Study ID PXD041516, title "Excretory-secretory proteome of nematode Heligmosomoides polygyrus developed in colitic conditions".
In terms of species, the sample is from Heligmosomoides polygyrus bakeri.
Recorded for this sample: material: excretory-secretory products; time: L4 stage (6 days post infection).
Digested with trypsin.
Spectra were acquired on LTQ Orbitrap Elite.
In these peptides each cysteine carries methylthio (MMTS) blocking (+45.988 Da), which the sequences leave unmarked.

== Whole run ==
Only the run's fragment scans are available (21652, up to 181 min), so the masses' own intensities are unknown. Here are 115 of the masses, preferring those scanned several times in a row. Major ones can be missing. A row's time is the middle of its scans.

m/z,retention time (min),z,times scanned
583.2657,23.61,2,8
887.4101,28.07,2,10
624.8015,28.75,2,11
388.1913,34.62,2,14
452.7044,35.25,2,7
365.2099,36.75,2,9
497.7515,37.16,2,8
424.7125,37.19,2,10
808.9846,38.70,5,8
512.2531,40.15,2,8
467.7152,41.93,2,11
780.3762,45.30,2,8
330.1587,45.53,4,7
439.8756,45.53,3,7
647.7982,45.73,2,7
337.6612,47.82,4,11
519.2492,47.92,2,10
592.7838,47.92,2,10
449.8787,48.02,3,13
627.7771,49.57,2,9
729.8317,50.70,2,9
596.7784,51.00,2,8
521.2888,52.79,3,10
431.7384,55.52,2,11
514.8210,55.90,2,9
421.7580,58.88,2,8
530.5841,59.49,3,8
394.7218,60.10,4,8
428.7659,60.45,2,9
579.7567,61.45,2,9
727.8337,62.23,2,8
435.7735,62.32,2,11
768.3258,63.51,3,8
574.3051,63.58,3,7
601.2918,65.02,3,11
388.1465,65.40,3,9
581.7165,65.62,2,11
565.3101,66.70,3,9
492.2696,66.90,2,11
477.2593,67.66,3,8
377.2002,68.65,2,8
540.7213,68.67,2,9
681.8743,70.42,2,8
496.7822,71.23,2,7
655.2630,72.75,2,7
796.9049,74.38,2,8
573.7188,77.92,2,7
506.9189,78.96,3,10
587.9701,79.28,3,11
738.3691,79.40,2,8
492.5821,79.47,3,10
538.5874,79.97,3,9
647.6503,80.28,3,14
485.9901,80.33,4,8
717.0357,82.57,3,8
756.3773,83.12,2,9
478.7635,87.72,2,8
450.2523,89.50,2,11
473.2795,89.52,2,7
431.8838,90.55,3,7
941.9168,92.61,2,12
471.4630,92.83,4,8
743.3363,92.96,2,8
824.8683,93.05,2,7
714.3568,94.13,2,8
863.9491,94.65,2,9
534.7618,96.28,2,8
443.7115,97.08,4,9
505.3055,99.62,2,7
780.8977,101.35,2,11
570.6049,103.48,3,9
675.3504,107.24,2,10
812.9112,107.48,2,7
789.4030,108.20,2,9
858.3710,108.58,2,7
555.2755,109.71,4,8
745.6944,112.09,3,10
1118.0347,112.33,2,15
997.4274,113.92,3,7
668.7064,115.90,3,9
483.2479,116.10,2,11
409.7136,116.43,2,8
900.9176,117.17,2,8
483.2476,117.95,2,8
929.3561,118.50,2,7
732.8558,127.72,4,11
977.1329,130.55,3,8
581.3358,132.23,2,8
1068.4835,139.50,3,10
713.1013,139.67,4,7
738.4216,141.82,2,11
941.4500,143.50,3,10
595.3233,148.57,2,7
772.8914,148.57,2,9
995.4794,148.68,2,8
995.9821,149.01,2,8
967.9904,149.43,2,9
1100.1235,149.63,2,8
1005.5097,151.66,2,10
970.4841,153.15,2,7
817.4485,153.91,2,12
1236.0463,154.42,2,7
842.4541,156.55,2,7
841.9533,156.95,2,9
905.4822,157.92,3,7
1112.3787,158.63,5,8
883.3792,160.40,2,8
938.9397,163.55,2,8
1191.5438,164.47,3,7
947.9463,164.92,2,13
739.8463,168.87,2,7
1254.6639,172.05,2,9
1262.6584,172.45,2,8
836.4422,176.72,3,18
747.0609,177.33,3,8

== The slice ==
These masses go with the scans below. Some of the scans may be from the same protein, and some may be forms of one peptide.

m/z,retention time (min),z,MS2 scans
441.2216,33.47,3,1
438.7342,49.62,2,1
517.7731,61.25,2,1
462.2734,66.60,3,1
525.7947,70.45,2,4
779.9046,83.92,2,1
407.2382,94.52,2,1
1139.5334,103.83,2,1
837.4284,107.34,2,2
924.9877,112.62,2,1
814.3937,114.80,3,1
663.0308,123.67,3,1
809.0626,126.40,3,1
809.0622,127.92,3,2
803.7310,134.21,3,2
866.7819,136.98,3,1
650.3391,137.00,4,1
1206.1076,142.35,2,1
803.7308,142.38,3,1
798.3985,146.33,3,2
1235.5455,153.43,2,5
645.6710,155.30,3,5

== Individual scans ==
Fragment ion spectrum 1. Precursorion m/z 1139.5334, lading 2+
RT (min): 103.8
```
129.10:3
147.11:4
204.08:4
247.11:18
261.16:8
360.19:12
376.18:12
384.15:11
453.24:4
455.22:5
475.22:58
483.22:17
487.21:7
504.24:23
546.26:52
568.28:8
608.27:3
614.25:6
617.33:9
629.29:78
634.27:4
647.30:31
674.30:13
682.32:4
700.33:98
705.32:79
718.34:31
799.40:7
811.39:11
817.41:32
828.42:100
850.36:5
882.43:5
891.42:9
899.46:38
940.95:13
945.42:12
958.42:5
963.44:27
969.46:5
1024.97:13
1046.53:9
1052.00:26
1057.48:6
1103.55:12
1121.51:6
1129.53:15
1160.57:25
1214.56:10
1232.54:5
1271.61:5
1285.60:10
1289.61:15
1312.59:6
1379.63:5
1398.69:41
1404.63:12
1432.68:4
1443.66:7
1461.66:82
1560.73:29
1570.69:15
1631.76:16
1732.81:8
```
Explained peaks: y(1) at 147.11, b(2) at 247.11, y(2) at 261.16, b(3) at 360.19, y(3) at 376.18, internal PNIQ at 453.24, b(4) at 475.22, y(4)-NH3 at 487.21, y(4) at 504.24, b(5) at 546.26, internal PNIQD at 568.28, y(5) at 617.33, b(6)-H2O at 629.29, b(6) at 647.30, internal PNIQDN at 682.32, b(7)-H2O at 700.33, b(7) at 718.34, b(8)-H2O at 799.40, y(7)-NH3 at 811.39, b(8) at 817.41, y(7) at 828.42, y(8)-NH3 at 882.43, y(8) at 899.46, y(9) at 1046.53, y(10) at 1103.55, y(11) at 1160.57, b(13) at 1232.54, y(12)-H2O at 1271.61, y(12) at 1289.61, y(13) at 1404.63, y(14)-H2O at 1443.66, y(14) at 1461.66, y(15) at 1560.73, y(16) at 1631.76, y(17) at 1732.81
Likeliest peptide: (+26)-YGLDATAVGDEGGFAPNIQDNK
Estimated confidence: very likely
From: Enolase (HPBE_LOCUS19274, A0A183GB30)

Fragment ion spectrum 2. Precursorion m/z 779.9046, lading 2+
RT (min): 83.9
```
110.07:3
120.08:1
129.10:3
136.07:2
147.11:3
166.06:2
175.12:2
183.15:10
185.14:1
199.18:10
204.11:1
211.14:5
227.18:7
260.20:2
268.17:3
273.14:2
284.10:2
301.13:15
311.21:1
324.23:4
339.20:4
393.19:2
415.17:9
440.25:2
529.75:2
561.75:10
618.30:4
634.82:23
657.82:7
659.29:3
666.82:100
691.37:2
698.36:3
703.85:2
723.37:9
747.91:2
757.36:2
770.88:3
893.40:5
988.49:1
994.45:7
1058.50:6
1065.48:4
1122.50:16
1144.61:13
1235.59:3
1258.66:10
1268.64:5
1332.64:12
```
Explained peaks: immonium H at 110.07, immonium F at 120.08, y(1) at 175.12, internal LP-CO at 183.15, a(2) at 199.18, internal LP at 211.14, b(2) at 227.18, internal PIG at 268.17, b(3) at 324.23, internal PIGA at 339.20, y(3) at 393.19, internal PIGAT at 440.25, y(10)-CH4SO++ at 529.75, y(10)++ at 561.75, y(11)++ at 618.30, y(12)-CH4SO++ at 634.82, y(12)-H2O++ at 657.82, y(5) at 659.29, y(12)++ at 666.82, y(13)-CH4SO++ at 691.37, y(13)++ at 723.37, parent-CH4SO++ at 747.91, y(7) at 893.40, y(8) at 994.45, y(10)-CH4SO at 1058.50, y(9) at 1065.48, y(10) at 1122.50, y(11) at 1235.59, y(12)-CH4SO at 1268.64, y(12) at 1332.64
Likeliest peptide: ILPIGATSFHEAM(ox)R
Estimated confidence: near certain
From: Enolase (HPBE_LOCUS19274, A0A183GB30)

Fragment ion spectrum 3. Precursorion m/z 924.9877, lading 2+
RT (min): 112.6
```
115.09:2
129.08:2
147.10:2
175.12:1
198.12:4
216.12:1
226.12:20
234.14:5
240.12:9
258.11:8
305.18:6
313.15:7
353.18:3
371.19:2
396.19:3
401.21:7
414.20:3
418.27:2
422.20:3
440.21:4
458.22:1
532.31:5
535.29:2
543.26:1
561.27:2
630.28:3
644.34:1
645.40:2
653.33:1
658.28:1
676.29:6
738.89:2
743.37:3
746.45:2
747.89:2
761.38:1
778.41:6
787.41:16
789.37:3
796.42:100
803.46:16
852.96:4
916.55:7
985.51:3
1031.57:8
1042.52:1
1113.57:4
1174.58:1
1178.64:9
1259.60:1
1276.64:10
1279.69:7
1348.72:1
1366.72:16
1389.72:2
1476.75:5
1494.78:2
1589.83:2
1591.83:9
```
Explained peaks: internal PQ-CO at 198.12, internal PQ at 226.12, y(2) at 234.14, y(3) at 305.18, internal PQS at 313.15, internal PQST at 414.20, y(4) at 418.27, y(5) at 532.31, internal PQSTF at 561.27, y(6) at 645.40, b(7)-H2O at 653.33, internal PQSTFD at 676.29, y(14)-H2O++ at 738.89, y(7) at 746.45, y(14)++ at 747.89, y(15)-H2O++ at 787.41, y(15)++ at 796.42, y(8) at 803.46, y(16)++ at 852.96, y(9) at 916.55, y(10) at 1031.57, y(11) at 1178.64, y(12) at 1279.69, y(13)-H2O at 1348.72, y(13) at 1366.72, y(14) at 1494.78, y(15) at 1591.83
Likeliest peptide: GSIPQSTFDIGTINLASK
Estimated confidence: near certain
From: Transthyretin-like family protein (HPBE_LOCUS13966, A0A183FZ27)

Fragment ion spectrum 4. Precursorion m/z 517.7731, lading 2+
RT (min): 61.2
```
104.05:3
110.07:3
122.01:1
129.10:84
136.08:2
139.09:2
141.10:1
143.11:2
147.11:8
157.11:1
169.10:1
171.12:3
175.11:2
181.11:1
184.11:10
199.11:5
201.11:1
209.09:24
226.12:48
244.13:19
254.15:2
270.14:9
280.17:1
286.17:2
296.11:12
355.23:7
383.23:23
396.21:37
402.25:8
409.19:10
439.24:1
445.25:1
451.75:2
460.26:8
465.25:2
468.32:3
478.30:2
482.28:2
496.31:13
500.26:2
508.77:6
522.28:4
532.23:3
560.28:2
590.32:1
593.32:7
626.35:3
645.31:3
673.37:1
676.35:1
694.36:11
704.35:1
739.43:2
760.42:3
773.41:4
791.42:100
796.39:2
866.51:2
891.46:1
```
Explained peaks: y(1)-H2O at 129.10, y(1) at 147.11, b(2)-H2O at 226.12, b(2) at 244.13, internal PTA at 270.14, y(2) at 296.11, internal PTAI at 383.23, y(7)++ at 396.21, y(3) at 409.19, y(8)-NH3++ at 451.75, y(8)++ at 460.26, internal PTAII at 496.31, parent-H2O++ at 508.77, y(4) at 522.28, y(5) at 593.32, b(6) at 626.35, internal PTAIIC at 645.31, y(6)-H2O at 676.35, y(6) at 694.36, b(7) at 739.43, y(7)-H2O at 773.41, y(7) at 791.42
Likeliest peptide: DKPTAIICK
Estimated confidence: near certain
From: transketolase (HPBE_LOCUS24200, A0A183GND1)

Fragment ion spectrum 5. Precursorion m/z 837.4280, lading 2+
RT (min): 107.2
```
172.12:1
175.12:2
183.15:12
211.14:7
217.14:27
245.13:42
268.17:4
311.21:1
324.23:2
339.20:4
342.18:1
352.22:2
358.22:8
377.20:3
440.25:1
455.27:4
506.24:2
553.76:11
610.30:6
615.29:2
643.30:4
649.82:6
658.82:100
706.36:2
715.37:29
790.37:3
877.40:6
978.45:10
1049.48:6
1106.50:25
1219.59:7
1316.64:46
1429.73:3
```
Explained peaks: y(1) at 175.12, internal LP-CO at 183.15, internal LP at 211.14, a(2) at 217.14, b(2) at 245.13, internal PIG at 268.17, internal ILP at 324.23, internal PIGA at 339.20, b(3) at 358.22, y(3) at 377.20, internal PIGAT at 440.25, b(4) at 455.27, y(4) at 506.24, y(10)++ at 553.76, y(11)++ at 610.30, y(5) at 643.30, y(12)-H2O++ at 649.82, y(12)++ at 658.82, y(13)-H2O++ at 706.36, y(13)++ at 715.37, y(6) at 790.37, y(7) at 877.40, y(8) at 978.45, y(9) at 1049.48, y(10) at 1106.50, y(11) at 1219.59, y(12) at 1316.64, y(13) at 1429.73
Likeliest peptide: MILPIGATSFHEAMR
Estimated confidence: near certain
From: Enolase (HPBE_LOCUS19274, A0A183GB30)

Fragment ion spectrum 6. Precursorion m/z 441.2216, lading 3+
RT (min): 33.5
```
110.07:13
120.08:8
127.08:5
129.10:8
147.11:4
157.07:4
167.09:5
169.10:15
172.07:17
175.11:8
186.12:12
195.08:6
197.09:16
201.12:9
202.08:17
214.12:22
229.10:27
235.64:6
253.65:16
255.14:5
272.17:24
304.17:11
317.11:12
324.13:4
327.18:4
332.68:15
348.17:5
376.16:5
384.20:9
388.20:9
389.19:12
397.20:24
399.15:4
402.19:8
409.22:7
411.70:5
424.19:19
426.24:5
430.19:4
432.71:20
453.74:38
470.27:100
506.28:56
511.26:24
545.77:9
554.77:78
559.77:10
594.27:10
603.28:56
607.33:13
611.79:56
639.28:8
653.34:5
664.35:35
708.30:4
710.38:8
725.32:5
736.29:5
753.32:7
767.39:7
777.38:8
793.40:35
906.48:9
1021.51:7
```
Explained peaks: immonium H at 110.07, a(2) at 186.12, b(2)-NH3 at 197.09, internal NS at 202.08, b(2) at 214.12, y(4)++ at 235.64, y(2)-NH3 at 255.14, y(2) at 272.17, y(5)++ at 304.17, internal NSD at 317.11, internal EGH at 324.13, y(6)++ at 332.68, y(7)-H2O++ at 388.20, y(7)++ at 397.20, b(4)-NH3 at 399.15, y(8)++ at 453.74, y(4) at 470.27, y(9)++ at 511.26, y(10)-H2O++ at 545.77, y(10)++ at 554.77, y(11)-NH3++ at 603.28, y(5) at 607.33, y(11)++ at 611.79, y(6) at 664.35, y(7) at 793.40, y(8) at 906.48, y(9) at 1021.51
Likeliest peptide: VNSDIEGHPTPR
Estimated confidence: near certain
From: transketolase (HPBE_LOCUS24200, A0A183GND1)

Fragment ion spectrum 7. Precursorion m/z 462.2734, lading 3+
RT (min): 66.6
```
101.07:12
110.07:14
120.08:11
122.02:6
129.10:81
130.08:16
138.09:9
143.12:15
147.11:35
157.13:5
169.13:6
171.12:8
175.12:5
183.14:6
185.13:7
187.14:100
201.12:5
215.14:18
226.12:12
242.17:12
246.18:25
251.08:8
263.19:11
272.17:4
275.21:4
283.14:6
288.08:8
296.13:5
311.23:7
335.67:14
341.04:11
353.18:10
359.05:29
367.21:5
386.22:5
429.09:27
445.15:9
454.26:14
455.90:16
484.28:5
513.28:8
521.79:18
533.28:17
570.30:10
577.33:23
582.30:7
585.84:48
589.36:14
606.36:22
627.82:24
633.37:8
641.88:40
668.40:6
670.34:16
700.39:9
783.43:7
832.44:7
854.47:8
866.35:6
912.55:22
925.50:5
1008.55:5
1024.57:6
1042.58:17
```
Explained peaks: y(1) at 147.11, a(2) at 187.14, b(2) at 215.14, y(2) at 246.18, y(9)-NH3++ at 513.28, y(9)++ at 521.79, y(10)-NH3++ at 577.33, y(10)++ at 585.84, y(5) at 589.36, b(6) at 668.40, y(6)-NH3 at 700.39, y(7) at 832.44, b(8) at 925.50, b(9)-H2O at 1008.55, y(9)-H2O at 1024.57, y(9) at 1042.58
Likeliest peptide: TIKPLDQETIVK
Estimated confidence: near certain
From: transketolase (HPBE_LOCUS24200, A0A183GND1)

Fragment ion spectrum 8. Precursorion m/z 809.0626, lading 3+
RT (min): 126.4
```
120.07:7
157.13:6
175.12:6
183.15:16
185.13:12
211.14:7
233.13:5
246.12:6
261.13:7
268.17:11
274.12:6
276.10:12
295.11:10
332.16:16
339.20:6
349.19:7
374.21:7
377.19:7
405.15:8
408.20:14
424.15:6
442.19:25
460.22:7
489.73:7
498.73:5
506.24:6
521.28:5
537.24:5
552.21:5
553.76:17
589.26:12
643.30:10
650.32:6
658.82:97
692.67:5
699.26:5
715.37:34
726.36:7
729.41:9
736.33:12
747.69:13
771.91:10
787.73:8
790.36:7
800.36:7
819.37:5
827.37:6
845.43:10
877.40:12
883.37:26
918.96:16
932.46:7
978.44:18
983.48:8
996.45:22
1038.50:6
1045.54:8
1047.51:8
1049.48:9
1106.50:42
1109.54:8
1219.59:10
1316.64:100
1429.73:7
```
Compared with scan 5, this peptide measures about 751.32 Da heavier. The peaks in common include that scan's y(9), y(10), y(10)++, y(11), y(12), y(12)++, y(13) and y(13)++. Shifted by that mass: that scan's b(2) to 996.45 (b(8) here), b(3) to 1109.54 (b(9) here).
Explained peaks: y(1) at 175.12, b(2) at 185.13, internal LP at 211.14, internal M(ox)I-CO at 233.13, internal M(ox)I at 261.13, b(3)-CH4SO at 268.17, internal M(ox)Q at 276.10, internal FM(ox) at 295.11, b(3) at 332.16, internal PIGA at 339.20, internal M(ox)QE at 405.15, internal FM(ox)I at 408.20, internal EFM(ox) at 424.15, b(4) at 460.22, y(8)++ at 489.73, y(4) at 506.24, internal FM(ox)IL at 521.28, internal EFM(ox)I at 537.24, internal M(ox)QEF at 552.21, y(10)++ at 553.76, b(5) at 589.26, y(5) at 643.30, y(12)++ at 658.82, y(13)++ at 715.37, b(6) at 736.33, y(19)+++ at 747.69, y(14)++ at 771.91, parent-CH4SO+++ at 787.73, y(6) at 790.36, b(7)-CH4SO at 819.37, y(15)++ at 845.43, y(7) at 877.40, b(7) at 883.37, y(16)++ at 918.96, b(8)-CH4SO at 932.46, y(8) at 978.44, y(17)++ at 983.48, b(8) at 996.45, y(18)-H2O++ at 1038.50, b(9)-CH4SO at 1045.54, y(18)++ at 1047.51, y(9) at 1049.48, y(10) at 1106.50, b(9) at 1109.54, y(11) at 1219.59, y(12) at 1316.64, y(13) at 1429.73
Likeliest peptide: LAM(ox)QEFM(ox)ILPIGATSFHEAMR
Estimated confidence: near certain
From: Enolase (HPBE_LOCUS19274, A0A183GB30)

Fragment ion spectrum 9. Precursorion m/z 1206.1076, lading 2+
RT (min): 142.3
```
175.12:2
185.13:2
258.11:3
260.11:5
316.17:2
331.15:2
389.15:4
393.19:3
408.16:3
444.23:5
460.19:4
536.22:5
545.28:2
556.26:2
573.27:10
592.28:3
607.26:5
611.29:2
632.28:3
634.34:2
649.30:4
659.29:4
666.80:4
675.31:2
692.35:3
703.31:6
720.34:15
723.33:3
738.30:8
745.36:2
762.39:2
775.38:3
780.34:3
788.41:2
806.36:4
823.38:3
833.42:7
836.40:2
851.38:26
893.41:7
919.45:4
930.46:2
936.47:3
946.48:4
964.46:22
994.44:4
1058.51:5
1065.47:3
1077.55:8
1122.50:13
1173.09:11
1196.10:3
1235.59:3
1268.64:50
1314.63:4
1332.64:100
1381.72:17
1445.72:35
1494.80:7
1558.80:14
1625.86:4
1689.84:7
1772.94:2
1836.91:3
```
Explained peaks: y(1) at 175.12, b(2) at 185.13, internal QE at 258.11, internal MQ at 260.11, b(3) at 316.17, internal AMQ at 331.15, internal MQE at 389.15, y(3) at 393.19, internal EFM at 408.16, b(4) at 444.23, internal MQEF at 536.22, a(5) at 545.28, b(5) at 573.27, y(5) at 659.29, a(6) at 692.35, b(6)-NH3 at 703.31, b(6) at 720.34, y(6) at 806.36, a(7) at 823.38, b(7) at 851.38, a(8) at 936.47, b(8) at 964.46, y(8) at 994.44, y(10)-CH4SO at 1058.51, y(9) at 1065.47, b(9) at 1077.55, y(10) at 1122.50, parent-CH4SO++ at 1173.09, parent-H2O++ at 1196.10, y(11) at 1235.59, y(12)-CH4SO at 1268.64, y(12)-H2O at 1314.63, y(12) at 1332.64, y(13)-CH4SO at 1381.72, y(13) at 1445.72, y(14)-CH4SO at 1494.80, y(14) at 1558.80, y(15)-CH4SO at 1625.86, y(15) at 1689.84, y(16) at 1836.91
Likeliest peptide: LAMQEFMILPIGATSFHEAM(ox)R via the M+2 peak
Estimated confidence: very likely
From: Enolase (HPBE_LOCUS19274, A0A183GB30)

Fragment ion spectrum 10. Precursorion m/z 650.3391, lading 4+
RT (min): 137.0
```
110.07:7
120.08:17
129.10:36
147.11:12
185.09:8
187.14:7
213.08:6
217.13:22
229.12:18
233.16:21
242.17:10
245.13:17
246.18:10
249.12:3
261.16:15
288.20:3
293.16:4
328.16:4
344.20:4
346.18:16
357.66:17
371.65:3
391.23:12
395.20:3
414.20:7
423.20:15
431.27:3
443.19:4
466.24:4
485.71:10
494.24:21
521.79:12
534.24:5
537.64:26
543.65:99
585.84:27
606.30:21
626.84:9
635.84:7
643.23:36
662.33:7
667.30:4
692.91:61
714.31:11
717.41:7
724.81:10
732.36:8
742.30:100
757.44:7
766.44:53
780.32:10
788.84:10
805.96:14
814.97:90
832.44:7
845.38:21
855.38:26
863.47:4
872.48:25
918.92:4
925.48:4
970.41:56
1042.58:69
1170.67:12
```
Against scan 7, the neutral mass is about 1213.53 Da heavier. Shared peaks include that scan's y(1), y(2), y(7), y(9), y(9)++ and y(10)++.
Explained peaks: immonium H at 110.07, immonium F at 120.08, y(1)-H2O at 129.10, y(1) at 147.11, internal ID at 229.12, y(2) at 246.18, internal FT at 249.12, internal PFT at 346.18, b(7)++ at 371.65, a(4) at 395.20, b(4) at 423.20, a(5) at 466.24, b(9)++ at 485.71, b(5) at 494.24, y(9)++ at 521.79, b(10)++ at 534.24, y(14)+++ at 543.65, y(10)++ at 585.84, b(6) at 643.23, y(12)++ at 692.91, a(7) at 714.31, y(6) at 717.41, b(7) at 742.30, y(13)-H2O++ at 757.44, y(13)++ at 766.44, y(14)-H2O++ at 805.96, y(14)++ at 814.97, y(7) at 832.44, b(8) at 855.38, y(15)-H2O++ at 863.47, y(15)++ at 872.48, b(9) at 970.41, y(9) at 1042.58, y(10) at 1170.67
Likeliest peptide: DGIHACVIDPFTIKPLDQETIVK
Estimated confidence: near certain
From: transketolase (HPBE_LOCUS24200, A0A183GND1)

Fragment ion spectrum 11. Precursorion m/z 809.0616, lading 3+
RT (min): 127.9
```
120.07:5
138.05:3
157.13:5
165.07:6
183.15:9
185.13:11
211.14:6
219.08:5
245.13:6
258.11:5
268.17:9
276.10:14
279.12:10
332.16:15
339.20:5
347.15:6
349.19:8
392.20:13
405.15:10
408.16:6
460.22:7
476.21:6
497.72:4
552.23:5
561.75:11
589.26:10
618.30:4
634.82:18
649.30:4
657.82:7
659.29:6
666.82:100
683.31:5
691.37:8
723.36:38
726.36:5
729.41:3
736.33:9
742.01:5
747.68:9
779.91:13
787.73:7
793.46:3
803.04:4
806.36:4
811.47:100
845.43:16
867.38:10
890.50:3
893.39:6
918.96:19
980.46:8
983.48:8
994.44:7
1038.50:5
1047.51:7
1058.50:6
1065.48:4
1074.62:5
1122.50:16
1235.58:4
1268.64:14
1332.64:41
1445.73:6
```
Same precursor as scan 8. A modification may sit on another residue here, which would move the fragments between the two sites. The peaks in common include scan 8's b(3), b(4), b(5), b(6), y(15)++, y(16)++, y(17)++ and y(18)++.
Explained peaks: a(2) at 157.13, internal LP-CO at 183.15, b(2) at 185.13, internal LP at 211.14, internal AM(ox) at 219.08, internal MI at 245.13, internal QE at 258.11, b(3)-CH4SO at 268.17, internal M(ox)Q at 276.10, internal FM at 279.12, b(3) at 332.16, internal PIGA at 339.20, internal FMI at 392.20, internal EFM at 408.16, b(4) at 460.22, y(8)++ at 497.72, y(10)++ at 561.75, b(5) at 589.26, y(11)++ at 618.30, y(12)-CH4SO++ at 634.82, y(12)-H2O++ at 657.82, y(5) at 659.29, y(12)++ at 666.82, y(13)++ at 723.36, b(6) at 736.33, y(14)++ at 779.91, parent-CH4SO+++ at 787.73, y(6) at 806.36, y(15)++ at 845.43, b(7) at 867.38, y(7) at 893.39, y(16)++ at 918.96, b(8) at 980.46, y(17)++ at 983.48, y(8) at 994.44, y(18)-H2O++ at 1038.50, y(18)++ at 1047.51, y(10)-CH4SO at 1058.50, y(9) at 1065.48, y(10) at 1122.50, y(11) at 1235.58, y(12)-CH4SO at 1268.64, y(12) at 1332.64, y(13) at 1445.73
Likeliest peptide: LAM(ox)QEFMILPIGATSFHEAM(ox)R
Estimated confidence: near certain
From: Enolase (HPBE_LOCUS19274, A0A183GB30)

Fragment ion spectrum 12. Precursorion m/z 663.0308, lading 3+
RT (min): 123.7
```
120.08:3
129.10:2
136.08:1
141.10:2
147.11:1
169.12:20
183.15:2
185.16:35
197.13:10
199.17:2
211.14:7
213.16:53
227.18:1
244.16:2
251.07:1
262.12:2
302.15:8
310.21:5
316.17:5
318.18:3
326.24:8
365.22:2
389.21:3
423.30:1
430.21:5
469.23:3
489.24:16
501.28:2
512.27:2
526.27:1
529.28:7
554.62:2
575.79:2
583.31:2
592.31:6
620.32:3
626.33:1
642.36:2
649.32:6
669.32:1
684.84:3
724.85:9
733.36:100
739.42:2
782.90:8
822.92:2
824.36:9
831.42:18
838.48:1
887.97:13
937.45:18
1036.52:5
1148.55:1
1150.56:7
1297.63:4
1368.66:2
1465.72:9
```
Explained peaks: immonium F at 120.08, y(1) at 147.11, internal LP-CO at 183.15, a(2) at 185.16, internal PV at 197.13, internal LP at 211.14, b(2) at 213.16, internal IL at 227.18, internal FN at 262.12, internal LPV at 310.21, internal PAF at 316.17, y(3) at 318.18, b(3) at 326.24, internal PVPA at 365.22, y(4) at 389.21, b(4) at 423.30, internal PAFN at 430.21, y(10)++ at 469.23, y(5) at 526.27, internal PAFNV at 529.28, y(17)+++ at 554.62, y(12)++ at 575.79, y(18)+++ at 592.31, internal PVPAFN at 626.33, internal PAFNVI at 642.36, y(13)++ at 649.32, y(14)++ at 684.84, y(15)-NH3++ at 724.85, y(15)++ at 733.36, y(16)++ at 782.90, y(17)-NH3++ at 822.92, y(9) at 824.36, y(17)++ at 831.42, y(18)++ at 887.97, y(10) at 937.45, y(11) at 1036.52, y(12) at 1150.56, y(13) at 1297.63, y(14) at 1368.66, y(15) at 1465.72
Likeliest peptide: VILPVPAFNVIN(-nh3)GGSHAGNK
Estimated confidence: likely
From: Enolase (HPBE_LOCUS19274, A0A183GB30), if the peptide is right

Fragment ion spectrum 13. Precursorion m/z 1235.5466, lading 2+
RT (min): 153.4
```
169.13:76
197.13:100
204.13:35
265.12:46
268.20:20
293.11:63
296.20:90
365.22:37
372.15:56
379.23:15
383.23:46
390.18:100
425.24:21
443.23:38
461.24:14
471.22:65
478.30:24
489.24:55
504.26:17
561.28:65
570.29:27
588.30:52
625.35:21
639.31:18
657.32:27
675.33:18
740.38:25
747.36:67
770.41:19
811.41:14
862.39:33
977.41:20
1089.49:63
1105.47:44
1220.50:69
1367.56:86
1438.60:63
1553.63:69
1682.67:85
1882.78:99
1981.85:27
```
Explained peaks: internal PV-CO at 169.13, internal PV at 197.13, y(2) at 204.13, a(2) at 265.12, b(2) at 293.11, internal PVV at 296.20, b(3)-H2O at 372.15, internal PVVS at 383.23, a(4) at 461.24, b(4)-H2O at 471.22, b(4) at 489.24, y(4) at 504.26, y(5) at 561.28, b(5)-H2O at 570.29, b(5) at 588.30, internal PVVSIE at 625.35, b(6)-H2O at 657.32, b(6) at 675.33, y(6) at 747.36, b(7)-H2O at 770.41, y(7) at 862.39, y(8) at 977.41, y(19)++ at 1089.49, y(9) at 1105.47, y(10) at 1220.50, y(11) at 1367.56, y(12) at 1438.60, y(13) at 1553.63, y(14) at 1682.67, y(16) at 1882.78, y(17) at 1981.85
Likeliest peptide: EYPVVSIEDAFDQDDWGNWGK
Estimated confidence: near certain
From: Enolase (HPBE_LOCUS19274, A0A183GB30)

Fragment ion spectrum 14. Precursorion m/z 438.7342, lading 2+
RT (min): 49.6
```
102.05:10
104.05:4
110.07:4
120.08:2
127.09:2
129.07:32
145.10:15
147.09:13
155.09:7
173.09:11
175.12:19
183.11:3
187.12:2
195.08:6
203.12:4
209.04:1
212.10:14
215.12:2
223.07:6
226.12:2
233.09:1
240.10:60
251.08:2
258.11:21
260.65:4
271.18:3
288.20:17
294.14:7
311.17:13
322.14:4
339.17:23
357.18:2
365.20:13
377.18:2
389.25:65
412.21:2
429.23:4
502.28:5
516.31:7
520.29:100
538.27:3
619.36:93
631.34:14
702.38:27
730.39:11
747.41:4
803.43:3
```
Explained peaks: a(1) at 102.05, immonium M at 104.05, y(1) at 175.12, internal MT at 233.09, b(2)-H2O at 240.10, b(2) at 258.11, y(4)++ at 260.65, y(2)-NH3 at 271.18, y(2) at 288.20, b(3)-H2O at 339.17, b(3) at 357.18, y(3) at 389.25, y(4)-H2O at 502.28, y(4) at 520.29, y(5) at 619.36, y(6)-NH3 at 730.39, y(6) at 747.41
Likeliest peptide: EQVMTLR
Estimated confidence: near certain
From: transketolase (HPBE_LOCUS24200, A0A183GND1)

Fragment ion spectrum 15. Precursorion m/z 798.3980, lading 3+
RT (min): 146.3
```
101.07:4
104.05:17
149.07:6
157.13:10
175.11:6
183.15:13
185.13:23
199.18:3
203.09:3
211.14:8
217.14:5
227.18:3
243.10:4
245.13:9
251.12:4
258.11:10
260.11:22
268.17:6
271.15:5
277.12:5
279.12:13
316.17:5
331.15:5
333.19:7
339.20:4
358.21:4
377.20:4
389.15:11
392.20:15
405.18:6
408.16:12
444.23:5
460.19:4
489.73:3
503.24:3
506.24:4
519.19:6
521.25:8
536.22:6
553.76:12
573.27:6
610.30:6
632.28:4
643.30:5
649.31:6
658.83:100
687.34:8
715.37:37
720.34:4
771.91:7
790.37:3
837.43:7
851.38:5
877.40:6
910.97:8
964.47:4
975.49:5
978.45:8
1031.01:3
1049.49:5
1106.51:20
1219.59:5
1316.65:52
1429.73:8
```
Against scan 8, this peptide measures about 31.99 Da lighter. Shared peaks include scan 8's y(10), y(10)++, y(11), y(12), y(12)++, y(13), y(13)++ and y(14)++. Moved by the same mass: that scan's b(7) to 851.38, b(8) to 964.47.
Explained peaks: immonium Q at 101.07, immonium M at 104.05, a(2) at 157.13, internal LP-CO at 183.15, b(2) at 185.13, internal IL-CO at 199.18, internal LP at 211.14, internal MI-CO at 217.14, internal IL at 227.18, internal MI at 245.13, internal FM-CO at 251.12, internal QE at 258.11, internal MQ at 260.11, internal PIG at 268.17, internal EF at 277.12, internal FM at 279.12, b(3) at 316.17, internal AMQ at 331.15, internal PIGA at 339.20, y(3) at 377.20, internal MQE at 389.15, internal FMI at 392.20, internal QEF at 405.18, internal EFM at 408.16, b(4) at 444.23, y(8)++ at 489.73, y(4) at 506.24, internal EFMI at 521.25, internal MQEF at 536.22, y(10)++ at 553.76, b(5) at 573.27, y(11)++ at 610.30, y(5) at 643.30, y(12)++ at 658.83, y(13)++ at 715.37, b(6) at 720.34, y(14)++ at 771.91, y(6) at 790.37, y(15)++ at 837.43, b(7) at 851.38, y(7) at 877.40, y(16)++ at 910.97, b(8) at 964.47, y(17)++ at 975.49, y(8) at 978.45, y(18)-NH3++ at 1031.01, y(9) at 1049.49, y(10) at 1106.51, y(11) at 1219.59, y(12) at 1316.65, y(13) at 1429.73
Likeliest peptide: LAMQEFMILPIGATSFHEAMR
Estimated confidence: near certain
From: Enolase (HPBE_LOCUS19274, A0A183GB30)

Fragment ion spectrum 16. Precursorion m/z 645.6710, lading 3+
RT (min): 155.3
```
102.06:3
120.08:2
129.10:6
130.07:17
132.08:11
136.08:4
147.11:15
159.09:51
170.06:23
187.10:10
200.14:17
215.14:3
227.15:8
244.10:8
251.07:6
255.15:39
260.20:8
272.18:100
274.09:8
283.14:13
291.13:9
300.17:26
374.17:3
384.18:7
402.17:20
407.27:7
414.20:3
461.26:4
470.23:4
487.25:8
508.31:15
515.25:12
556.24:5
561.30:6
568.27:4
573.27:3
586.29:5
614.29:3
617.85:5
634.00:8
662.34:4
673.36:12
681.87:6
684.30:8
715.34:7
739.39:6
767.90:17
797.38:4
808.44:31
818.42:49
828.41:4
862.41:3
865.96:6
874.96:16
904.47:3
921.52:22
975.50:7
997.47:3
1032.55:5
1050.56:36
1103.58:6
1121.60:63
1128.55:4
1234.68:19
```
Explained peaks: immonium F at 120.08, y(1)-H2O at 129.10, immonium Y at 136.08, y(1) at 147.11, immonium W at 159.09, internal LT at 215.14, y(2) at 260.20, a(2) at 272.18, b(2) at 300.17, internal TGDQ at 402.17, y(3) at 407.27, internal GDQL at 414.20, y(7)++ at 461.26, y(4) at 508.31, y(9)++ at 561.30, b(5) at 573.27, y(10)++ at 617.85, y(11)-NH3++ at 673.36, y(11)++ at 681.87, b(6)-NH3 at 684.30, y(12)++ at 739.39, y(13)++ at 767.90, b(7)-NH3 at 797.38, y(6) at 808.44, y(14)++ at 818.42, y(15)-H2O++ at 865.96, y(15)++ at 874.96, y(7) at 921.52, b(9)-NH3 at 997.47, y(8)-H2O at 1032.55, y(8) at 1050.56, y(9)-H2O at 1103.58, y(9) at 1121.60, y(10) at 1234.68
Likeliest peptide: WLTGDQLAELYHTFIK
Estimated confidence: near certain
From: Enolase (HPBE_LOCUS19274, A0A183GB30)

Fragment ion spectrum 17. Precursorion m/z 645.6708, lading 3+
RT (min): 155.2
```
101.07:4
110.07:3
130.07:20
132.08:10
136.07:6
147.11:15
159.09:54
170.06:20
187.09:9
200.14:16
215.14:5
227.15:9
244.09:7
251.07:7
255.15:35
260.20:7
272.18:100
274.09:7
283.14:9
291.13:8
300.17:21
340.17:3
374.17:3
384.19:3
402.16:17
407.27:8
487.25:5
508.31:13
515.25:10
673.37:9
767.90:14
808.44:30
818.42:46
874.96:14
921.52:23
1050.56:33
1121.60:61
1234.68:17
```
Same precursor as scan 16 and at about the same time. The peaks in common include scan 16's y(6), y(7), y(8), y(9), y(10), y(13)++, y(14)++ and y(15)++.
Explained peaks: immonium Q at 101.07, immonium H at 110.07, immonium Y at 136.07, y(1) at 147.11, immonium W at 159.09, internal LT at 215.14, internal DQ at 244.09, y(2) at 260.20, a(2) at 272.18, internal TGDQ at 402.16, y(3) at 407.27, y(4) at 508.31, y(11)-NH3++ at 673.37, y(13)++ at 767.90, y(6) at 808.44, y(14)++ at 818.42, y(15)++ at 874.96, y(7) at 921.52, y(8) at 1050.56, y(9) at 1121.60, y(10) at 1234.68
Likeliest peptide: WLTGDQLAELYHTFIK
Estimated confidence: near certain
From: Enolase (HPBE_LOCUS19274, A0A183GB30)

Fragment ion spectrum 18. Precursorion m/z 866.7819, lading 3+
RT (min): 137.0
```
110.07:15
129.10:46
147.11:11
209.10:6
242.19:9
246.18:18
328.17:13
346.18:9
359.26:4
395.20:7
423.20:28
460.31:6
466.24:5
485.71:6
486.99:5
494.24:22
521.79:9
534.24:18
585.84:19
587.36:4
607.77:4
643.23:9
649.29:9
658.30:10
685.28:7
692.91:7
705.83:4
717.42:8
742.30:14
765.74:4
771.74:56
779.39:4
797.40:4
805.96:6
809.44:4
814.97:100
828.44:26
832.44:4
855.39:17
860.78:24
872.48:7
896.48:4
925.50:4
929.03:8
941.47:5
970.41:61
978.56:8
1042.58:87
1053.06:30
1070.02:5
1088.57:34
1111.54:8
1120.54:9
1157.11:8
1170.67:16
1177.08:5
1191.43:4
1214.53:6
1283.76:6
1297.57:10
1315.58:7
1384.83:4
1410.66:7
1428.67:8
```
Same neutral mass as scan 10, in a different charge state and at about the same time. The peaks in common include that scan's y(7), y(9), y(9)++, y(10), y(10)++, y(12)++, y(14)++ and y(15)++.
Explained peaks: immonium H at 110.07, y(1)-H2O at 129.10, y(1) at 147.11, internal HA at 209.10, internal IK at 242.19, y(2) at 246.18, internal PFT-H2O at 328.17, internal PFT at 346.18, y(3) at 359.26, a(4) at 395.20, b(4) at 423.20, y(4) at 460.31, a(5) at 466.24, b(9)++ at 485.71, b(5) at 494.24, y(9)++ at 521.79, b(10)++ at 534.24, y(10)++ at 585.84, internal PFTIK at 587.36, b(11)++ at 607.77, b(6) at 643.23, b(12)-H2O++ at 649.29, b(12)++ at 658.30, y(12)++ at 692.91, b(13)-H2O++ at 705.83, y(6) at 717.42, b(7) at 742.30, y(20)+++ at 771.74, y(14)-H2O++ at 805.96, y(21)+++ at 809.44, y(14)++ at 814.97, y(22)+++ at 828.44, y(7) at 832.44, b(8) at 855.39, parent-H2O+++ at 860.78, y(15)++ at 872.48, y(16)++ at 929.03, b(17)++ at 941.47, b(9) at 970.41, y(17)++ at 978.56, y(9) at 1042.58, y(18)++ at 1053.06, b(19)++ at 1070.02, y(19)++ at 1088.57, b(20)-H2O++ at 1111.54, b(20)++ at 1120.54, y(20)++ at 1157.11, y(10) at 1170.67, b(21)++ at 1177.08, b(11) at 1214.53, y(11) at 1283.76, b(12)-H2O at 1297.57, b(12) at 1315.58, b(13)-H2O at 1410.66, b(13) at 1428.67
Likeliest peptide: DGIHACVIDPFTIKPLDQETIVK
Estimated confidence: near certain
From: transketolase (HPBE_LOCUS24200, A0A183GND1)

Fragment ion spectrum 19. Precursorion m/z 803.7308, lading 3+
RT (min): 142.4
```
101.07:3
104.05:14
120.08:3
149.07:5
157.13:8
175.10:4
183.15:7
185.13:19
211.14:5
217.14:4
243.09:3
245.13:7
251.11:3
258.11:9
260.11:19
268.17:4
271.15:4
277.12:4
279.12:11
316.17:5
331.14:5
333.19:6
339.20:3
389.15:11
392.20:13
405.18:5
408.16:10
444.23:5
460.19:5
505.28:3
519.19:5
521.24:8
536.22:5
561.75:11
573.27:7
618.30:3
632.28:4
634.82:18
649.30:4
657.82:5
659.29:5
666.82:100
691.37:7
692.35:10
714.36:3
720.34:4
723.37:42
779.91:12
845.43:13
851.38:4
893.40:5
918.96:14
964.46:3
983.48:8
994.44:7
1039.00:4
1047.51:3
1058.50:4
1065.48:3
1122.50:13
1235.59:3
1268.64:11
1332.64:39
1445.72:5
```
Against scan 11, this peptide measures about 15.99 Da lighter. Recurring here: scan 11's y(12)++, y(13), y(13)++, y(14)++, y(15)++, y(16)++, y(17)++ and y(18)++. Shifted by that mass: that scan's b(3) to 316.17, b(4) to 444.23, b(5) to 573.27, b(6) to 720.34, b(7) to 851.38.
Explained peaks: immonium Q at 101.07, immonium M at 104.05, immonium F at 120.08, a(2) at 157.13, internal LP-CO at 183.15, b(2) at 185.13, internal LP at 211.14, internal MI-CO at 217.14, internal MI at 245.13, internal QE at 258.11, internal MQ at 260.11, internal PIG at 268.17, internal EF at 277.12, internal FM at 279.12, b(3) at 316.17, internal AMQ at 331.14, internal PIGA at 339.20, internal MQE at 389.15, internal FMI at 392.20, internal QEF at 405.18, internal EFM at 408.16, b(4) at 444.23, internal FMIL at 505.28, internal EFMI at 521.24, internal MQEF at 536.22, y(10)++ at 561.75, b(5) at 573.27, y(11)++ at 618.30, y(12)-CH4SO++ at 634.82, y(12)-H2O++ at 657.82, y(5) at 659.29, y(12)++ at 666.82, y(13)-CH4SO++ at 691.37, y(13)-H2O++ at 714.36, b(6) at 720.34, y(13)++ at 723.37, y(14)++ at 779.91, y(15)++ at 845.43, b(7) at 851.38, y(7) at 893.40, y(16)++ at 918.96, b(8) at 964.46, y(17)++ at 983.48, y(8) at 994.44, y(18)-NH3++ at 1039.00, y(18)++ at 1047.51, y(10)-CH4SO at 1058.50, y(9) at 1065.48, y(10) at 1122.50, y(11) at 1235.59, y(12)-CH4SO at 1268.64, y(12) at 1332.64, y(13) at 1445.72
Likeliest peptide: LAMQEFMILPIGATSFHEAM(ox)R
Estimated confidence: near certain
From: Enolase (HPBE_LOCUS19274, A0A183GB30)

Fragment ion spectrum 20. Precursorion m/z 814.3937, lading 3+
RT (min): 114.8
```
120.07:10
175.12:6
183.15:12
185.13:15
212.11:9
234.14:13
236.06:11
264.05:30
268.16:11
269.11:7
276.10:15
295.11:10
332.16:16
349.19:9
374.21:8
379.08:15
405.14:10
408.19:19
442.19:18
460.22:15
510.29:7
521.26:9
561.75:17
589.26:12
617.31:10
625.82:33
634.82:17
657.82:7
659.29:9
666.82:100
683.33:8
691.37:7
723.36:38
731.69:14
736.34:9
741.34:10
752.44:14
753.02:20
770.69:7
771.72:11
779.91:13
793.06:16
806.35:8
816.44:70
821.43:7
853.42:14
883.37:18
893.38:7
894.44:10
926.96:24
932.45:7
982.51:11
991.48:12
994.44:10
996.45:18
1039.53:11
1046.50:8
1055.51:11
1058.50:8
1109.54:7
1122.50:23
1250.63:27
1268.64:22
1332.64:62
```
Explained peaks: y(1) at 175.12, b(2) at 185.13, y(10)++ at 561.75, y(12)-CH4SO++ at 634.82, y(12)-H2O++ at 657.82, y(5) at 659.29, y(12)++ at 666.82, y(13)-CH4SO++ at 691.37, y(13)++ at 723.36, y(19)+++ at 753.02, y(14)++ at 779.91, parent-CH4SO+++ at 793.06, b(7) at 883.37, y(8) at 994.44, b(8) at 996.45, y(10)-CH4SO at 1058.50, b(9) at 1109.54, y(10) at 1122.50, y(12)-CH4SO at 1268.64, y(12) at 1332.64
Likeliest peptide: LAMQEFM(diox)ILPIGATSFHEAM(ox)R
Estimated confidence: toss-up
Alternative assignments: LAM(diox)QEFMILPIGATSFHEAM(ox)R [toss-up]
From: Enolase (HPBE_LOCUS19274, A0A183GB30)

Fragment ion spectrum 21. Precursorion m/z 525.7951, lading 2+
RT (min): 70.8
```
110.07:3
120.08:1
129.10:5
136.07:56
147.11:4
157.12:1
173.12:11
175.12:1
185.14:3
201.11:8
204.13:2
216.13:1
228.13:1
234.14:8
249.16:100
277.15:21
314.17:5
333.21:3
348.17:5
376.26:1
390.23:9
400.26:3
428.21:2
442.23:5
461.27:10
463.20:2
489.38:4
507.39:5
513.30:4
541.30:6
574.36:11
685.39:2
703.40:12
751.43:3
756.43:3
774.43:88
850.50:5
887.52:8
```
Explained peaks: y(1)-H2O at 129.10, immonium Y at 136.07, y(2)-H2O at 216.13, internal AGV at 228.13, y(2) at 234.14, a(2) at 249.16, b(2) at 277.15, internal IAE at 314.17, y(3) at 333.21, y(4) at 390.23, y(5) at 461.27, y(6) at 574.36, y(7)-H2O at 685.39, y(7) at 703.40, y(8)-H2O at 756.43, y(8) at 774.43, y(9) at 887.52
Likeliest peptide: YIAELAGVSK
Estimated confidence: near certain
From: Enolase (HPBE_LOCUS19274, A0A183GB30)

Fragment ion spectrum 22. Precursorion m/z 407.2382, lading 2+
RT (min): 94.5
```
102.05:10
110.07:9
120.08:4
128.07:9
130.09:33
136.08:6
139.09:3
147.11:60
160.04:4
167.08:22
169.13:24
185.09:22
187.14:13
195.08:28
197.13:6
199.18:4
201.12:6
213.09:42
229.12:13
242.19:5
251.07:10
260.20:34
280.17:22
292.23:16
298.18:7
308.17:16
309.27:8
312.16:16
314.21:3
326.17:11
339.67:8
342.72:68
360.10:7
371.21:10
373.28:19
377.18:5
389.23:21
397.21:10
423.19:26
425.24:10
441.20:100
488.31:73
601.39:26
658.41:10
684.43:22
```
Explained peaks: immonium E at 102.05, a(1) at 128.07, y(1)-NH3 at 130.09, y(1) at 147.11, a(2) at 185.09, b(2)-H2O at 195.08, internal LD-CO at 201.12, b(2) at 213.09, internal LD at 229.12, y(2)-H2O at 242.19, y(2) at 260.20, a(3) at 298.18, b(3) at 326.17, y(3) at 373.28, b(4)-H2O at 423.19, b(4) at 441.20, y(4) at 488.31, y(5) at 601.39, y(6) at 658.41
Likeliest peptide: (+26)-EGLDLLK
Estimated confidence: very likely
From: Enolase (HPBE_LOCUS19274, A0A183GB30)

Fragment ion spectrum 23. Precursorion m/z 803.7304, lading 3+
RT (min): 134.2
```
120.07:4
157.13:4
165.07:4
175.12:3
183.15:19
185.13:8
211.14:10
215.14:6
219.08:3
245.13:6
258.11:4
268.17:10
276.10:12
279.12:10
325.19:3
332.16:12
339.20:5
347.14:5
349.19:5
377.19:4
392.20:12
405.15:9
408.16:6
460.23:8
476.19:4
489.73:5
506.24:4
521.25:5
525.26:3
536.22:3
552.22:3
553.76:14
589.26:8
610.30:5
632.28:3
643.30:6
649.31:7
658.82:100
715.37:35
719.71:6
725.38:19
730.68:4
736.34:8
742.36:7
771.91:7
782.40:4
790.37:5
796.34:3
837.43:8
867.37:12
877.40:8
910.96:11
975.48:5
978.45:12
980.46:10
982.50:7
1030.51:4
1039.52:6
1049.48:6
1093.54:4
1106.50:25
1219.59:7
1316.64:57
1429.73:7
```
Relative to scan 11, this peptide measures about 15.99 Da lighter. Recurring here: that scan's b(2), b(3), b(5), b(6), b(7) and b(8). Moved by the same mass, divided by the ion's charge: scan 11's y(5) to 643.30, y(6) to 790.37, y(7) to 877.40, y(8) to 978.45, y(8)++ to 489.73.
Explained peaks: a(2) at 157.13, y(1) at 175.12, b(2) at 185.13, internal LP at 211.14, internal AM(ox) at 219.08, internal MI at 245.13, internal QE at 258.11, b(3)-CH4SO at 268.17, internal M(ox)Q at 276.10, internal FM at 279.12, b(3) at 332.16, internal PIGA at 339.20, internal FMI at 392.20, internal EFM at 408.16, y(8)++ at 489.73, y(4) at 506.24, internal QEFM at 536.22, internal M(ox)QEF at 552.22, y(10)++ at 553.76, b(5) at 589.26, y(11)++ at 610.30, y(5) at 643.30, y(12)++ at 658.82, y(13)++ at 715.37, b(6) at 736.34, y(19)+++ at 742.36, y(14)++ at 771.91, parent-CH4SO+++ at 782.40, y(6) at 790.37, y(15)++ at 837.43, b(7) at 867.37, y(7) at 877.40, y(16)++ at 910.96, y(17)++ at 975.48, y(8) at 978.45, b(8) at 980.46, y(18)-H2O++ at 1030.51, y(18)++ at 1039.52, y(9) at 1049.48, b(9) at 1093.54, y(10) at 1106.50, y(11) at 1219.59, y(12) at 1316.64, y(13) at 1429.73
Likeliest peptide: LAM(ox)QEFMILPIGATSFHEAMR
Estimated confidence: near certain
From: Enolase (HPBE_LOCUS19274, A0A183GB30)

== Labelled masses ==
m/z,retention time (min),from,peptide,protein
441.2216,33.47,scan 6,VNSDIEGHPTPR,transketolase (A0A183GND1)
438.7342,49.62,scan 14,EQVMTLR,transketolase (A0A183GND1)
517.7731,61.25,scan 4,DKPTAIICK,transketolase (A0A183GND1)
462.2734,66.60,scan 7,TIKPLDQETIVK,transketolase (A0A183GND1)
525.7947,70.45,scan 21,YIAELAGVSK,Enolase (A0A183GB30)
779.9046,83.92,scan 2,ILPIGATSFHEAM(ox)R,Enolase (A0A183GB30)
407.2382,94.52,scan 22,(+26)-EGLDLLK,Enolase (A0A183GB30)
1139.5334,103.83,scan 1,(+26)-YGLDATAVGDEGGFAPNIQDNK,Enolase (A0A183GB30)
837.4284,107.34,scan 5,MILPIGATSFHEAMR,Enolase (A0A183GB30)
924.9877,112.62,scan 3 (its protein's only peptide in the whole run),GSIPQSTFDIGTINLASK,Transthyretin-like family protein (A0A183FZ27) (rests on one peptide)
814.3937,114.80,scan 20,LAMQEFM(diox)ILPIGATSFHEAM(ox)R (site uncertain),Enolase (A0A183GB30)
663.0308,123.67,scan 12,VILPVPAFNVIN(-nh3)GGSHAGNK (uncertain),"Enolase (A0A183GB30), if the peptide is right"
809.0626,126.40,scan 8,LAM(ox)QEFM(ox)ILPIGATSFHEAMR,Enolase (A0A183GB30)
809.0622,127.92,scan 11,LAM(ox)QEFMILPIGATSFHEAM(ox)R,Enolase (A0A183GB30)
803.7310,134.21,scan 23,LAM(ox)QEFMILPIGATSFHEAMR,Enolase (A0A183GB30)
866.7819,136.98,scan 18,DGIHACVIDPFTIKPLDQETIVK,transketolase (A0A183GND1)
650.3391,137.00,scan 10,DGIHACVIDPFTIKPLDQETIVK,transketolase (A0A183GND1)
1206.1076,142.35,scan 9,LAMQEFMILPIGATSFHEAM(ox)R via the M+2 peak,Enolase (A0A183GB30)
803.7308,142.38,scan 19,LAMQEFMILPIGATSFHEAM(ox)R,Enolase (A0A183GB30)
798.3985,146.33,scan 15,LAMQEFMILPIGATSFHEAMR,Enolase (A0A183GB30)
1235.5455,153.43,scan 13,EYPVVSIEDAFDQDDWGNWGK,Enolase (A0A183GB30)
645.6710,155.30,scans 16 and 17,WLTGDQLAELYHTFIK,Enolase (A0A183GB30)

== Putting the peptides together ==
- Scans 1, 2, 5, 8, 9, 11, 13, 15, 16, 17, 19, 20, 21, 22 and 23: 8 peptides of Enolase (HPBE_LOCUS19274, A0A183GB30). These scans cover residues 133-142, 163-183, 200-228 and 240-276 of its 402 residues. Scan 12 may belong here too.
- Scans 4, 6, 7, 10, 14 and 18: 5 peptides of transketolase (HPBE_LOCUS24200, A0A183GND1). These scans cover residues 75-81, 83-94, 216-224 and 494-516 of its 588 residues.